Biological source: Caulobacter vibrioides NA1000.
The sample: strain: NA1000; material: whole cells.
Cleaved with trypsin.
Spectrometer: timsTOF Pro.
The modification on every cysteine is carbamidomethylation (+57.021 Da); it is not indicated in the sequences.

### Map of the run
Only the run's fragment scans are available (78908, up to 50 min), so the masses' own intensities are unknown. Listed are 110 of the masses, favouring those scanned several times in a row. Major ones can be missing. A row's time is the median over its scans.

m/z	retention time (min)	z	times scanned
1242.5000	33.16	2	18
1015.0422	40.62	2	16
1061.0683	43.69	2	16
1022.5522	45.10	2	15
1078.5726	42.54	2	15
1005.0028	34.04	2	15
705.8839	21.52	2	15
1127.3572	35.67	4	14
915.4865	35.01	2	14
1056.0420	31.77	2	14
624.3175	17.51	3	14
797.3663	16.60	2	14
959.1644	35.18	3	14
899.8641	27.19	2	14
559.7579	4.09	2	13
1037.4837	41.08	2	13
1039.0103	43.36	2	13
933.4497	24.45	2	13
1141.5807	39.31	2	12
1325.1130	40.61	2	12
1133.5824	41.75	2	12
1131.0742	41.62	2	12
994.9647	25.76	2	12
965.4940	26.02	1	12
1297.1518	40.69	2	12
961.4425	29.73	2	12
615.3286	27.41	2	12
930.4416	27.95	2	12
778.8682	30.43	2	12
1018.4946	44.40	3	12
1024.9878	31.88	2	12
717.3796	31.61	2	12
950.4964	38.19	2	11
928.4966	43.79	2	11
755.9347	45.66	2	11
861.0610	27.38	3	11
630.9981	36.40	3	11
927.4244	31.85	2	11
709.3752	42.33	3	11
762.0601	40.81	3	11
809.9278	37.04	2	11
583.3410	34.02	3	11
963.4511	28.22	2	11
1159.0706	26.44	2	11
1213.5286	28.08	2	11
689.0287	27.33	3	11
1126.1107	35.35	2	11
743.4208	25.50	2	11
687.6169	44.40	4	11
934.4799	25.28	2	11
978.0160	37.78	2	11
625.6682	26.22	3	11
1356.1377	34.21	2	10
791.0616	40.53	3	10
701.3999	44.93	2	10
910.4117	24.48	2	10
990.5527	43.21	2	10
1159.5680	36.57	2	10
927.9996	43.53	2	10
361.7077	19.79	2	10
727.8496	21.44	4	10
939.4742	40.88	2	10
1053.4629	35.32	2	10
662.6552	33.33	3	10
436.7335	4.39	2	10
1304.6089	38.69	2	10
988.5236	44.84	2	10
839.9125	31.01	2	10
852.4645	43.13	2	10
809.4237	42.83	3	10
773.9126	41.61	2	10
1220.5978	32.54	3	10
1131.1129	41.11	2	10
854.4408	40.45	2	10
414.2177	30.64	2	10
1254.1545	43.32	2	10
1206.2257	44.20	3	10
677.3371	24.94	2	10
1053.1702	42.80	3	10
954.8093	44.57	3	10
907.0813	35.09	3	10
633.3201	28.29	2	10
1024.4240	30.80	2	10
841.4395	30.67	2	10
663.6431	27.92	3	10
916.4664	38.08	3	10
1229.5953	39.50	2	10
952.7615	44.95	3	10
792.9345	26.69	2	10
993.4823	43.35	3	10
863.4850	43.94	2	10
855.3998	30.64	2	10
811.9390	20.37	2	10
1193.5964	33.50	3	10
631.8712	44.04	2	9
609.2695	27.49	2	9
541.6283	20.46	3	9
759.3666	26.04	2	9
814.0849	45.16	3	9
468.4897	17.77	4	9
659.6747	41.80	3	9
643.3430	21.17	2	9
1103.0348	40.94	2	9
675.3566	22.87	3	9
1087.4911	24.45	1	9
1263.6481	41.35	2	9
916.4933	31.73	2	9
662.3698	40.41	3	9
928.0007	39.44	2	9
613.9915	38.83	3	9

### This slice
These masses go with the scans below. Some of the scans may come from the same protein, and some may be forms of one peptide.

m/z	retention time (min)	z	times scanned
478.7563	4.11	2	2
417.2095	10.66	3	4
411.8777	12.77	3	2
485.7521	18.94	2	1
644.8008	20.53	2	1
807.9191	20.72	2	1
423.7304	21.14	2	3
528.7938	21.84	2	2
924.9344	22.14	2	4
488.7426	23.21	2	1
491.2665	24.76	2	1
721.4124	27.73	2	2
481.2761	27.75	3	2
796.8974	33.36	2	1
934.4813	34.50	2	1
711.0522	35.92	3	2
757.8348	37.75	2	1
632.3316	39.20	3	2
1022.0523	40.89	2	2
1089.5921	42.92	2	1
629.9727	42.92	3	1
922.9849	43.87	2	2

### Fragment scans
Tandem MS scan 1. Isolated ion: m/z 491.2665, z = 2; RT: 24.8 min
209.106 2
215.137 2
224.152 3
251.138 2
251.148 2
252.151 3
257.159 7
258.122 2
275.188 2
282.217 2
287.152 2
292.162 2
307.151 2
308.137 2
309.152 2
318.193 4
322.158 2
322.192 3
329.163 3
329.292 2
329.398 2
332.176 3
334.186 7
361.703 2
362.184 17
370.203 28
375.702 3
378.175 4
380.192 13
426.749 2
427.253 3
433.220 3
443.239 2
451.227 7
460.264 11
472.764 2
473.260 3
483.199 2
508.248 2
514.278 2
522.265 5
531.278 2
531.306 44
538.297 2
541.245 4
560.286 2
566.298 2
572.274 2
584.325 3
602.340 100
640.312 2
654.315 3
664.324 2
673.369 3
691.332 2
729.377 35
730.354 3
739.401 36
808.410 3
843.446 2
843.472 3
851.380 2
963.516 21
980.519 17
Peptide candidates:
1) EIHAAWVR - secure
Marked peaks:
602.340 y5
531.306 y4
739.401 y6
370.203 y6^2+
362.184 b3-H2O
380.192 b3
460.264 y3
257.159 y2-NH3
451.227 b4
522.265 b5
433.220 b4-H2O
329.163 internal-AAW
215.137 a2
251.148 internal-IH
426.749 y7^2+
514.278 y4-NH3
258.122 internal-AW
443.239 y3-NH3

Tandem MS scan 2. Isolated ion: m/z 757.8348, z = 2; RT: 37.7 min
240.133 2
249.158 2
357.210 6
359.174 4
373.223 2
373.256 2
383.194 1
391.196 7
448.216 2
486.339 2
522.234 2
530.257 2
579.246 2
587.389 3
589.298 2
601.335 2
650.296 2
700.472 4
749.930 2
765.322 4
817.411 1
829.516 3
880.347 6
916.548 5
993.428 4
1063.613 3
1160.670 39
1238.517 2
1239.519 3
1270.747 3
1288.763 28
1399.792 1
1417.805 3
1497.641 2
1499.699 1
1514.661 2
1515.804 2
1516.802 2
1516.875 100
Peptide candidates:
1) YLNMLDDAMSGER - probable
Marked peaks:
391.196 b3
880.347 y8
765.322 y7
993.428 y9
1239.519 y11 M+1
249.158 a2
448.216 y4
579.246 y5
1238.517 y11
1514.661 parent
522.234 b4
650.296 y6

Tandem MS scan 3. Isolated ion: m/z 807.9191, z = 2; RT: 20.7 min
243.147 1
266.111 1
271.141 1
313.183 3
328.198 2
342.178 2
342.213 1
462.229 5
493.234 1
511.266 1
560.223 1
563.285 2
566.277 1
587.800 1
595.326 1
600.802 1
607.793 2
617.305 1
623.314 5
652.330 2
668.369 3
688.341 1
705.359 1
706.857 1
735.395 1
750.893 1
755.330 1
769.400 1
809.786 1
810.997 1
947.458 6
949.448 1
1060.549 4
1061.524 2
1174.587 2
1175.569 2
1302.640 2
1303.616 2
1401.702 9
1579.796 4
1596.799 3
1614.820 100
Peptide candidates:
1) GGVVGANIGANKDATDR - secure
Marked peaks:
1614.820 parent
1401.702 y14
947.458 y9
462.229 y4
623.314 y12^2+
1060.549 y10
313.183 b4
668.369 b8
1302.640 y13
342.178 internal-VGAN
1174.587 y11
587.800 y11^2+
511.266 b12-NH3^2+
705.359 y6
560.223 y5-NH3
750.893 y15^2+

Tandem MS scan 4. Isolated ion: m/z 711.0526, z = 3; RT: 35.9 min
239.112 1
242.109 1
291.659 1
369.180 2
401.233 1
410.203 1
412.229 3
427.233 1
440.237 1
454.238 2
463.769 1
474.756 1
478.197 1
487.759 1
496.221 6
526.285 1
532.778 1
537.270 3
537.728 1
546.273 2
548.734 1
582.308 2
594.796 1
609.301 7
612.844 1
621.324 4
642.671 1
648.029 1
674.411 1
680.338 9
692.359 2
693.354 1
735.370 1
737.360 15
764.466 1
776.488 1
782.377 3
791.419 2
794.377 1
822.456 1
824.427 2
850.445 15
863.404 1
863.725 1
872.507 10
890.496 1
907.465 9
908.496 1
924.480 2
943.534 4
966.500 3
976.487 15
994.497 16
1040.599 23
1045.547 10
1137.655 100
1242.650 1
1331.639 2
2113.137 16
Peptide candidates:
1) ATHDALAGIGSPPAPTVEVVTK - secure
Marked peaks:
1137.655 y11
1040.599 y10
994.497 b11
976.487 b11-H2O
850.445 b9
737.360 b8
872.507 y8
680.338 b7
907.465 b10
609.301 b6
496.221 b5
621.324 b14-H2O^2+
943.534 y9
537.270 b12-H2O^2+
966.500 a11
546.273 b12^2+
454.238 b10^2+
369.180 b8^2+
526.285 internal-PTVEV
463.769 y9-NH3^2+
612.844 y12^2+
594.796 b13^2+
674.411 y6

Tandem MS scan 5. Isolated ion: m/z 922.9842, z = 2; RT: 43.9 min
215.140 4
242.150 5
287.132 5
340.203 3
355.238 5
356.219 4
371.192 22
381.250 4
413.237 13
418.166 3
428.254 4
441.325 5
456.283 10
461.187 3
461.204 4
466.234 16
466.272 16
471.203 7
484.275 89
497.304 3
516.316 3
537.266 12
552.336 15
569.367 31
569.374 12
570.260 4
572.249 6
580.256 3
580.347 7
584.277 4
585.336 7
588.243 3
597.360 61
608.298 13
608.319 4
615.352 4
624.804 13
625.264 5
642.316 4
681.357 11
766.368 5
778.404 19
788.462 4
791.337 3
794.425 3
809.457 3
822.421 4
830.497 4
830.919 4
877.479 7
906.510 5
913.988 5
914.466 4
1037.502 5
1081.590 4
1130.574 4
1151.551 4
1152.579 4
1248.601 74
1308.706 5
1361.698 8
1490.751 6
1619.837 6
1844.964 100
Peptide candidates:
1) IAGLELPNCVGLAAGFDK - uncertain
2) LAGLELPNCVGLAAGFDK - uncertain
Marked peaks (top candidate):
1844.964 parent
484.275 b5
1248.601 y12
597.360 b6
569.367 a6
371.192 internal-AGLE
778.404 y8
466.234 y4
466.272 b5-H2O
413.237 internal-GLEL
624.804 y12^2+
608.298 y6
537.266 y5
681.357 y13^2+
456.283 a5
1361.698 y13
877.479 y9
471.203 internal-PNCV
1490.751 y14
355.238 b4
242.150 b3
913.988 parent-H2O^2+
1037.502 y10
1308.706 b13
822.421 y16-NH3^2+
914.466 parent-NH3^2+
356.219 internal-LEL
1151.551 y11
830.919 y16^2+

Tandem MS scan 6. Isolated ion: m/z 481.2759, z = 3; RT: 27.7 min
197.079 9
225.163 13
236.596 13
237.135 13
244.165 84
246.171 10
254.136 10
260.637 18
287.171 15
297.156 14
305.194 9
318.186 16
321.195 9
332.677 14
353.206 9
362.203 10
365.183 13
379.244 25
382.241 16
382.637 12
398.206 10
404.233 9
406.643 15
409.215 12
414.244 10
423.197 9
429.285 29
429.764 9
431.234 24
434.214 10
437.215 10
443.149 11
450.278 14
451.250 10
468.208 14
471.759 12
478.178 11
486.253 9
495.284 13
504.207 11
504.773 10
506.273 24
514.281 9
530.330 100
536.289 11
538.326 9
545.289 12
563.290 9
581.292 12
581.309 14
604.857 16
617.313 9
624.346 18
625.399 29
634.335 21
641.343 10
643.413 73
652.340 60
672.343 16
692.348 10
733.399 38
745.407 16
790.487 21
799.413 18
Peptide candidates:
1) VHGLSSAFLTGKPK - secure
Marked peaks:
530.330 y5
244.165 y2
643.413 y6
652.340 b7
429.285 y4
625.399 y6-H2O
634.335 b7-H2O
790.487 y7
799.413 b8
624.346 a7
287.171 internal-TGK
581.309 b6
237.135 b2
563.290 b6-H2O

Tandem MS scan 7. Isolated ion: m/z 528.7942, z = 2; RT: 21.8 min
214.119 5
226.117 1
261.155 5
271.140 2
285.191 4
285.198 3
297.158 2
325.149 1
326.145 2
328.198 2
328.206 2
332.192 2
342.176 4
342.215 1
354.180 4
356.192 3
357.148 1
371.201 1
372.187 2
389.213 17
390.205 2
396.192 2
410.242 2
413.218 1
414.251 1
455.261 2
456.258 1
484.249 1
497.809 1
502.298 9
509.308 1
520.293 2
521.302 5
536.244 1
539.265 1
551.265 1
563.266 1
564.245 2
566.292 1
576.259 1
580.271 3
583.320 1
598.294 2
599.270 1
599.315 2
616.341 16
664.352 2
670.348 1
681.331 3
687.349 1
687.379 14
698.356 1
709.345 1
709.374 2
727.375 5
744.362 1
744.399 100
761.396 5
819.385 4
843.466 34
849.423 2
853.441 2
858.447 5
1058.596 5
Relative to scan 3, this peptide measures about 558.25 Da lighter. Shifted by that mass: scan 3's y9 to 389.213 (y4 here), y10 to 502.298 (y5 here), y11 to 616.341 (y6 here), y13 to 744.399 (y8 here), y14 to 843.466 (y9 here).
Peptide candidates:
1) GGVVGANIGANK - secure
Marked peaks:
744.399 y8
843.466 y9
389.213 y4
616.341 y6
687.379 y7
502.298 y5
214.119 b3
727.375 y8-NH3
261.155 y2
342.176 internal-VGAN
356.192 internal-GANI
372.187 y4-NH3
332.192 y3
599.315 y6-NH3
670.348 y7-NH3
371.201 y4-H2O

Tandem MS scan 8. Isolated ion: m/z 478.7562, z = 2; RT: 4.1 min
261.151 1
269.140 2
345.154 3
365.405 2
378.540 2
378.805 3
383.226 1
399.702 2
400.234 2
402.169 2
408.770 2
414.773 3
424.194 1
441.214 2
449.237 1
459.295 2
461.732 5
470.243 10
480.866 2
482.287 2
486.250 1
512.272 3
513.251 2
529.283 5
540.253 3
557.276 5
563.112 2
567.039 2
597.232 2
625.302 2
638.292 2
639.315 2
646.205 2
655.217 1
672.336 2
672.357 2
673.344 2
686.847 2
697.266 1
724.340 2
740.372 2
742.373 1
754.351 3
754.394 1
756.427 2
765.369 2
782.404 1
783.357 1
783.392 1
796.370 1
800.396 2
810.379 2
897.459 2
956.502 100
Peptide candidates:
1) RQSNAPQR - probable
Marked peaks:
956.502 parent
470.243 parent-NH3^2+
557.276 b5
529.283 a5
540.253 b5-NH3
800.396 y7
765.369 b7-NH3
672.336 y6
400.234 y3
782.404 b7
486.250 b4
754.394 a7

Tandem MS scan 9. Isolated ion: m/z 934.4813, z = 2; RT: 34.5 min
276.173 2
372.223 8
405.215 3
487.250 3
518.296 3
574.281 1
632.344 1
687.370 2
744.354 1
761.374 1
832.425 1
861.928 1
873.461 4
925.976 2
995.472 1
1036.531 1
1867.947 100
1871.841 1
Peptide candidates:
1) FKEINEAYSVLSDPQK - secure
Marked peaks:
1867.947 parent
372.223 y3
873.461 y8
518.296 b4
487.250 y4
405.215 b3
687.370 y6
925.976 parent-NH3^2+
276.173 b2
574.281 y5
832.425 b7
1036.531 y9
632.344 b5
761.374 b6
995.472 b8
744.354 b6-NH3

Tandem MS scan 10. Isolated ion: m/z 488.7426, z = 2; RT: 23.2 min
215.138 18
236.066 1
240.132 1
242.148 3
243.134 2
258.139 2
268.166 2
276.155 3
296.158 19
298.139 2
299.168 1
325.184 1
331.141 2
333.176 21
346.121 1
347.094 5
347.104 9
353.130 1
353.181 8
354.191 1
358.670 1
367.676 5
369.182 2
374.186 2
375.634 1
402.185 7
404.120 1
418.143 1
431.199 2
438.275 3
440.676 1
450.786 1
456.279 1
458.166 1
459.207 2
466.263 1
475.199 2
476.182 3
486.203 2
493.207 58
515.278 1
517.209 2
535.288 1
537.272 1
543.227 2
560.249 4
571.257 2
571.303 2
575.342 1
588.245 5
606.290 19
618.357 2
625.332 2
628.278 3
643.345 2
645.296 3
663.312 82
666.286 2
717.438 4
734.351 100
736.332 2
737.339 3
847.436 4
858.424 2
Peptide candidates:
1) ELAGLCGEK - secure
Marked peaks:
734.351 y7
663.312 y6
493.207 y4
333.176 y3
296.158 b3-H2O
606.290 y5
215.138 a2
347.104 internal-CGE
353.181 b4-H2O
367.676 y7^2+
847.436 y8
476.182 y4-NH3
276.155 y2
645.296 y6-H2O
242.148 internal-LAG
475.199 y4-H2O
243.134 b2
331.141 internal-GLC
466.263 b5-H2O
358.670 y7-H2O^2+

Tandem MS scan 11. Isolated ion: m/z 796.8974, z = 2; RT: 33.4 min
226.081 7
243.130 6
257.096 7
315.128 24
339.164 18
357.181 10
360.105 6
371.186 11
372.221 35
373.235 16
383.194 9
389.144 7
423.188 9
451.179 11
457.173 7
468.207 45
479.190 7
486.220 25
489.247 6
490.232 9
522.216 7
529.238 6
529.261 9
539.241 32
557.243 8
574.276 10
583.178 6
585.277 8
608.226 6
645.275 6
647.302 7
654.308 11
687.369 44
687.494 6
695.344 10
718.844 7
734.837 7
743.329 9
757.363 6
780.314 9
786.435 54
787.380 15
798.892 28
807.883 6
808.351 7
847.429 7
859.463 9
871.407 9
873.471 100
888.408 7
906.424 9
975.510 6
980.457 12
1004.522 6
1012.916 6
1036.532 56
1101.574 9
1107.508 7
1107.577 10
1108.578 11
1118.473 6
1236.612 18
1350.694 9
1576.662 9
Relative to scan 9, the neutral mass is about 275.17 Da lighter. Recurring here: scan 9's y3, y5, y6, y8 and y9. Shifted by that mass: that scan's b4 to 243.130 (b2 here), b5 to 357.181 (b3 here).
Peptide candidates:
1) EINEAYSVLSDPQK - secure
Marked peaks:
873.471 y8
1036.532 y9
786.435 y7
468.207 b4-H2O
687.369 y6
372.221 y3
539.241 b5-H2O
486.220 b4
315.128 internal-NEA
339.164 b3-H2O
1236.612 y11
1108.578 y10 M+1
357.181 b3
1107.577 y10
574.276 y5
906.424 b8
888.408 b8-H2O
243.130 b2

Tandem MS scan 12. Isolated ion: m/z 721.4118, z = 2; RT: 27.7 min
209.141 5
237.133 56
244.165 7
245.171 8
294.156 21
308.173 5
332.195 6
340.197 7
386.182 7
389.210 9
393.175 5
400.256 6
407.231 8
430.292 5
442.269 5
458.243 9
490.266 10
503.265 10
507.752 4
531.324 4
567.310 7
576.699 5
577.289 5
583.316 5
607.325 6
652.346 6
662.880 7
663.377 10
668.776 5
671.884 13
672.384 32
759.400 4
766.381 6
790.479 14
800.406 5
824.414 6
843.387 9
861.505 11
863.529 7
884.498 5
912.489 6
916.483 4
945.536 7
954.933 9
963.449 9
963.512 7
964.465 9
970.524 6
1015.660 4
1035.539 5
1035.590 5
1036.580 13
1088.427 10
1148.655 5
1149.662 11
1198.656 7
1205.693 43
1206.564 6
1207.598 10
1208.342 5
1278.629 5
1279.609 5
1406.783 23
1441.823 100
The same neutral mass as scan 6, at another charge and at about the same time. Recurring here: scan 6's b2, b7, y2 and y7.
Peptide candidates:
1) VHGLSSAFLTGKPK - secure
Marked peaks:
1441.823 parent
237.133 b2
1205.693 y12
294.156 b3
790.479 y7
671.884 y13^2+
861.505 y8
663.377 y13-NH3^2+
662.880 y13-H2O^2+
1198.656 b12
244.165 y2
912.489 b9
400.256 internal-LTGK
652.346 b7
332.195 internal-AFL
1148.655 y11
884.498 a9
1035.590 y10
308.173 internal-HGL
393.175 internal-SSAF
209.141 a2

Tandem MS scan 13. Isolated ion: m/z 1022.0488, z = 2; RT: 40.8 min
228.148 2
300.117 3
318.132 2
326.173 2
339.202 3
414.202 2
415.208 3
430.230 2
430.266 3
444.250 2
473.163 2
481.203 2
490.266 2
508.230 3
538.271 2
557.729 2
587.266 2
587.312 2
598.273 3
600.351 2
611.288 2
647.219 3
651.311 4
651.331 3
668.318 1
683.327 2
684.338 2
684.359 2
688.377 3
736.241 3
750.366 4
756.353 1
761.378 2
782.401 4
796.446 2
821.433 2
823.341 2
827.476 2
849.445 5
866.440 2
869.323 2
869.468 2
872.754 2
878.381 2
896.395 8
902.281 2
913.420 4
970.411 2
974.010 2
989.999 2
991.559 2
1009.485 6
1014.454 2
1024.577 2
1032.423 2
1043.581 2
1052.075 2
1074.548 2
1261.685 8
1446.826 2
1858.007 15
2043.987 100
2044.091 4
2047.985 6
Peptide candidates:
1) ANPEVSAISPQISGSAFLVR - uncertain
Marked peaks:
1858.007 y18
1261.685 y12
782.401 b8
651.311 b7-H2O
598.273 b6

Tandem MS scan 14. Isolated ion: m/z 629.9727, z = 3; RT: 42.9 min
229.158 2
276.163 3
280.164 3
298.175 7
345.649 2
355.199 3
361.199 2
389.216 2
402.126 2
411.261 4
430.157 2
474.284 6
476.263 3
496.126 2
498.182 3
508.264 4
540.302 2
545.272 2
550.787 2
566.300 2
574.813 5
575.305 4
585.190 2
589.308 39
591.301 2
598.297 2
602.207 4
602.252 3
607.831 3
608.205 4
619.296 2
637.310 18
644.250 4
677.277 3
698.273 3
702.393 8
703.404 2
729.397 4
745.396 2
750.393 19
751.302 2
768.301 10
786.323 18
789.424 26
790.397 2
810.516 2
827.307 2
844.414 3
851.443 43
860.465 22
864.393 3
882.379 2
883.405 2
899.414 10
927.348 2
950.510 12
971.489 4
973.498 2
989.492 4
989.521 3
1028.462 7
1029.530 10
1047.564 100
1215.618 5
Peptide candidates: no peptide assigned

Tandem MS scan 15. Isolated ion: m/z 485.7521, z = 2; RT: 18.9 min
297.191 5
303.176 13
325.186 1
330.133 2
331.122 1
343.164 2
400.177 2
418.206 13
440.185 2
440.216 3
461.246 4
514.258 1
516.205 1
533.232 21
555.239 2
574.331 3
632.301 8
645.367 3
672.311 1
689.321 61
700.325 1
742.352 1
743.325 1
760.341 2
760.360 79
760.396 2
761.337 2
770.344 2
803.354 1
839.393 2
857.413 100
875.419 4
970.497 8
Peptide candidates:
1) IPAGVDDGAR - secure
Marked peaks:
857.413 y9
760.360 y8
689.321 y7
533.232 y5
303.176 y3
418.206 y4
970.497 parent
632.301 y6
440.216 internal-PAGVD
555.239 internal-PAGVDD
343.164 internal-AGVD
325.186 internal-PAGV
742.352 y8-H2O
516.205 y5-NH3

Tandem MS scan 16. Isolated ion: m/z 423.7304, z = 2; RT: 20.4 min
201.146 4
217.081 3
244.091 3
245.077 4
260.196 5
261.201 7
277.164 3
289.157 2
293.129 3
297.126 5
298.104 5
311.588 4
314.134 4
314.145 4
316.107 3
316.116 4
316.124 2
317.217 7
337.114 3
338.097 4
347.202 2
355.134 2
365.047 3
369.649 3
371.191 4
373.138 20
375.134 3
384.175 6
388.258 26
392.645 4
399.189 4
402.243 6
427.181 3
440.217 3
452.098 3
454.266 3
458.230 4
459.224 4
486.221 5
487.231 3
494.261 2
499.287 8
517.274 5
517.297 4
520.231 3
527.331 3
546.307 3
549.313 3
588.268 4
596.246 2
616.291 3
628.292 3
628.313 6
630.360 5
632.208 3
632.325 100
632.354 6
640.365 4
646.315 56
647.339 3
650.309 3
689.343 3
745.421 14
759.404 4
Peptide candidates:
1) TIDEAGLK - secure
Marked peaks:
632.325 y6
388.258 y4
373.138 internal-DEAG
745.421 y7
499.287 y5-H2O
317.217 y3
298.104 internal-DEA-H2O
260.196 y2
517.297 y5
316.116 internal-DEA
371.191 internal-EAGL

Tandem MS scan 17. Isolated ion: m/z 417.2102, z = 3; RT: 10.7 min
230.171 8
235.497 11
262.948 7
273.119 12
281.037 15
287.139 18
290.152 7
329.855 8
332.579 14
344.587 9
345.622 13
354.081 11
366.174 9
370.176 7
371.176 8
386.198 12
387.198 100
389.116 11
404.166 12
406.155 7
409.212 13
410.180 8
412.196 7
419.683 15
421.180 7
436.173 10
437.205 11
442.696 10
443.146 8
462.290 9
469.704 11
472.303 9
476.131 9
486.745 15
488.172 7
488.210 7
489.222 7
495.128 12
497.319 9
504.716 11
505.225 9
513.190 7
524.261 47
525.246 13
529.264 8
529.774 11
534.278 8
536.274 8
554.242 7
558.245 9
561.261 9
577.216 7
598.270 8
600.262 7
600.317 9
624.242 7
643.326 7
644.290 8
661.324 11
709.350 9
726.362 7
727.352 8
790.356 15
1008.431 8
Peptide candidates:
1) KLAM(+15.99)EHHPDR - secure
Marked peaks:
387.198 y3
524.261 y4
790.356 y6
404.166 internal-EHH
273.119 y2-NH3
504.716 y8^2+
661.324 y5
561.261 y9^2+
529.264 y9-CH4SO^2+
644.290 y5-NH3
1008.431 y8
726.362 b6
370.176 y3-NH3

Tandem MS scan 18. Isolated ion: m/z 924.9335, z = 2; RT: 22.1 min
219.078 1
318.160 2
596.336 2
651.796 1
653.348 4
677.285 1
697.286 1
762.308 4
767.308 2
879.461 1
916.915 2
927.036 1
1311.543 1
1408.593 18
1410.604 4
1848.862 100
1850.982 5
Peptide candidates:
1) LVLDPCSNCHGHGQVR - probable
Marked peaks:
1848.862 parent
1408.593 y12
653.348 y6
762.308 y13^2+
1311.543 y11

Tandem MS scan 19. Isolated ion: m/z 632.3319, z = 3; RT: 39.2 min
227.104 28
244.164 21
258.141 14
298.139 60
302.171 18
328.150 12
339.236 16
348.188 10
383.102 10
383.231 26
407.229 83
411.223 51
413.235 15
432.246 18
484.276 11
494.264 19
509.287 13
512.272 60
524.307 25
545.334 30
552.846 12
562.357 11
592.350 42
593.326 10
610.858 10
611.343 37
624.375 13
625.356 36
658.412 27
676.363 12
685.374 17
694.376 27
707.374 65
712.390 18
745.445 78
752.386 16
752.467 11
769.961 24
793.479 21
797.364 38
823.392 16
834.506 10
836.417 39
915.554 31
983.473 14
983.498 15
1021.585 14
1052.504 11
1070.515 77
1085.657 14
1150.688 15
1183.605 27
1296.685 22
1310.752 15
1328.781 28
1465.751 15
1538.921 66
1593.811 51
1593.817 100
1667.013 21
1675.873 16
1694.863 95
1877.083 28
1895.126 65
Peptide candidates:
1) SITPEALISFEDGKPYK - secure
Marked peaks:
1593.817 y14
1694.863 y15
407.229 y3
1070.515 y9
707.374 y6
298.139 internal-PEA
411.223 internal-PEAL
592.350 y5
836.417 y7
611.343 internal-PEALIS
1183.605 y10
694.376 b7-H2O
524.307 internal-PEALI
1296.685 y11
712.390 b7
302.171 b3
328.150 internal-TPE
1052.504 y9-H2O

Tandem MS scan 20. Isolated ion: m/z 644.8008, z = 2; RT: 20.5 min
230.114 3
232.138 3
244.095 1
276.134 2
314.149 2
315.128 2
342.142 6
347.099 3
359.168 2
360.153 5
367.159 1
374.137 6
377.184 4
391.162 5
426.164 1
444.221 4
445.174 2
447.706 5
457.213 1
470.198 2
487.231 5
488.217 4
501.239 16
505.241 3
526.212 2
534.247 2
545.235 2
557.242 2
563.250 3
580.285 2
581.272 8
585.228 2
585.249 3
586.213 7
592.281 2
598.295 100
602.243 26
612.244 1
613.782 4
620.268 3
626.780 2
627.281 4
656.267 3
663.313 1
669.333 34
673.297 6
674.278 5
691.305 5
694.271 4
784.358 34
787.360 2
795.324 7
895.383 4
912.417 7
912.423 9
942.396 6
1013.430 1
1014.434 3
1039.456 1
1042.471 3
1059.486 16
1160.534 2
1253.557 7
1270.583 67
Peptide candidates:
1) QTFQDAPGPDGR - secure
Marked peaks:
598.295 y6
669.333 y7
784.358 y8
1059.486 y10
501.239 y5
581.272 y6-NH3
912.417 y9
673.297 b6-H2O
674.278 b6-NH3
691.305 b6
487.231 b4-H2O
447.706 y9-H2O^2+
360.153 b3-NH3
391.162 internal-FQD
488.217 b4-NH3
377.184 b3
444.221 y4
895.383 y9-NH3
620.268 b5
232.138 y2
230.114 b2
505.241 b4
276.134 internal-FQ
359.168 b3-H2O
1160.534 y11
580.285 y6-H2O
315.128 internal-QDA
367.159 internal-PGPD
1039.456 b10-H2O
663.313 a6
244.095 internal-QD
Further peaks fit a co-eluting peptide: DCAFTCAQCR (2+, m/z 644.75): b3 347.099, y4 534.247, y6 795.324, y7 942.396, y8 1013.430

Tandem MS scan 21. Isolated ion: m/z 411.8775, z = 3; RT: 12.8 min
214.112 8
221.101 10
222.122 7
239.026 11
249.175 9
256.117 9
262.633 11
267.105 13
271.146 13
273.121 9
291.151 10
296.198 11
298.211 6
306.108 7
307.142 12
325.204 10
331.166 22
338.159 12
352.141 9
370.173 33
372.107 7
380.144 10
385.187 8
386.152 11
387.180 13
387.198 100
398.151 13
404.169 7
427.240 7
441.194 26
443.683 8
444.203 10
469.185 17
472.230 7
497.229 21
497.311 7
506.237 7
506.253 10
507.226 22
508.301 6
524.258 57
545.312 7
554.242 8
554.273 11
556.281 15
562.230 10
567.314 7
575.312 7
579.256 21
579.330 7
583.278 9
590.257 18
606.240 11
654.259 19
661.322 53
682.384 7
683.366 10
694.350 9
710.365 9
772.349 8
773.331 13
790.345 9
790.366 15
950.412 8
Against scan 17, this peptide measures about 16.00 Da lighter. Recurring here: scan 17's y3, y4, y5 and y6. Moved by the same mass: that scan's b6 to 710.365.
Peptide candidates:
1) KLAMEHHPDR - probable
Marked peaks:
387.198 y3
524.258 y4
661.322 y5
370.173 y3-NH3
331.166 y5^2+
507.226 y4-NH3
469.185 internal-AMEH
556.281 b5-NH3
790.366 y6
398.151 internal-MEH
773.331 y6-NH3
262.633 y4^2+
296.198 b3-NH3
506.253 y4-H2O
273.121 y2-NH3
710.365 b6
772.349 y6-H2O
427.240 b4-NH3
404.169 internal-EHH

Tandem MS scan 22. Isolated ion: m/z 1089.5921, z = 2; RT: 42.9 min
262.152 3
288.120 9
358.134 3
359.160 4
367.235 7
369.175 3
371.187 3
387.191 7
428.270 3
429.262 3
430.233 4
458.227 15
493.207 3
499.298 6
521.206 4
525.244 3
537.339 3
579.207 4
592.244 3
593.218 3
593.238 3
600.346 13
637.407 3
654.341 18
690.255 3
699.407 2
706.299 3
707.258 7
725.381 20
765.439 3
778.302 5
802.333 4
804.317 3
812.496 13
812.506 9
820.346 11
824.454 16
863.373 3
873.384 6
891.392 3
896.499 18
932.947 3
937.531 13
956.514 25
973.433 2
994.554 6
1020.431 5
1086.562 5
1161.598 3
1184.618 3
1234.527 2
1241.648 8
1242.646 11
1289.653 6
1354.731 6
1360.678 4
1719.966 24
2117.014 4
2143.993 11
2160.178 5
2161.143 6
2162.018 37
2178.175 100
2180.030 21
Peptide candidates:
1) SEAVAPVAVLGVEPQGIDAISR - probable
Marked peaks:
2178.175 parent
956.514 y9
725.381 b8
654.341 b7
896.499 y18^2+
824.454 b9
458.227 b5
937.531 b10
1242.646 y12 M+1
288.120 b3
1241.648 y12
387.191 b4
367.235 internal-VAPV
994.554 b11
1354.731 y13
428.270 y4-H2O
262.152 y2
1184.618 y11
537.339 internal-PVAVLG
369.175 b4-H2O

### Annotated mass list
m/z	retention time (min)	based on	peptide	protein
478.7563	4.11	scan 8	RQSNAPQR	dnaJ
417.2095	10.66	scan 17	KLAM(+15.99)EHHPDR	dnaJ
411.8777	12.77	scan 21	KLAMEHHPDR	dnaJ
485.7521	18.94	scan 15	IPAGVDDGAR	dnaJ
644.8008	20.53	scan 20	QTFQDAPGPDGR	Cupin superfamily protein (A0A0H3C403)
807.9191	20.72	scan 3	GGVVGANIGANKDATDR	Dihydroorotate dehydrogenase (quinone) (A0A0H3C744)
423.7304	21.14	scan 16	TIDEAGLK	dnaJ
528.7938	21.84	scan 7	GGVVGANIGANK	Dihydroorotate dehydrogenase (quinone) (A0A0H3C744)
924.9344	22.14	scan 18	LVLDPCSNCHGHGQVR	dnaJ
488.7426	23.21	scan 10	ELAGLCGEK	dnaJ
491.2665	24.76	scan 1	EIHAAWVR	dnaQ
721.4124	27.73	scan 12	VHGLSSAFLTGKPK	dnaQ
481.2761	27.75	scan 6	VHGLSSAFLTGKPK	dnaQ
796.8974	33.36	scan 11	EINEAYSVLSDPQK	dnaJ
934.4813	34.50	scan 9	FKEINEAYSVLSDPQK	dnaJ
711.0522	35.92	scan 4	ATHDALAGIGSPPAPTVEVVTK	mucR1
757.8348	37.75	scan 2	YLNMLDDAMSGER	Lon endopeptidase-related protein (A0A0H3C586)
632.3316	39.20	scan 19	SITPEALISFEDGKPYK	mucR1
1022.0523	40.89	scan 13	ANPEVSAISPQISGSAFLVR (uncertain)	lolE, if the peptide is right
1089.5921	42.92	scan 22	SEAVAPVAVLGVEPQGIDAISR	lolE
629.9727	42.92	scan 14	unknown	-
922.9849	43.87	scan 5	IAGLELPNCVGLAAGFDK (I or L uncertain)	Dihydroorotate dehydrogenase (quinone) (A0A0H3C744)

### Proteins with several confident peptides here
- Scans 1, 6 and 12: 2 peptides of DNA polymerase III subunit epsilon (dnaQ, A0A0H3C3K6). These scans cover residues 57-70 and 211-218 of its 237 residues.
- Scans 3, 5 and 7: 3 peptides of Dihydroorotate dehydrogenase (quinone) (CCNA_00562, A0A0H3C744). These scans cover residues 47-64 and 132-148 of its 352 residues.
- Scans 4 and 19: 2 peptides of ROS/MUCR transcriptional regulator MucR1 (mucR1, A0A0H3C569). These scans cover residues 35-56 and 65-81 of its 142 residues.
- Scans 8, 9, 10, 11, 15, 16, 17, 18 and 21: 8 peptides of Chaperone protein DnaJ (dnaJ, P22305). These scans cover residues 13-20, 25-34, 45-60, 110-117, 196-211, 220-229 and 355-363 of its 385 residues.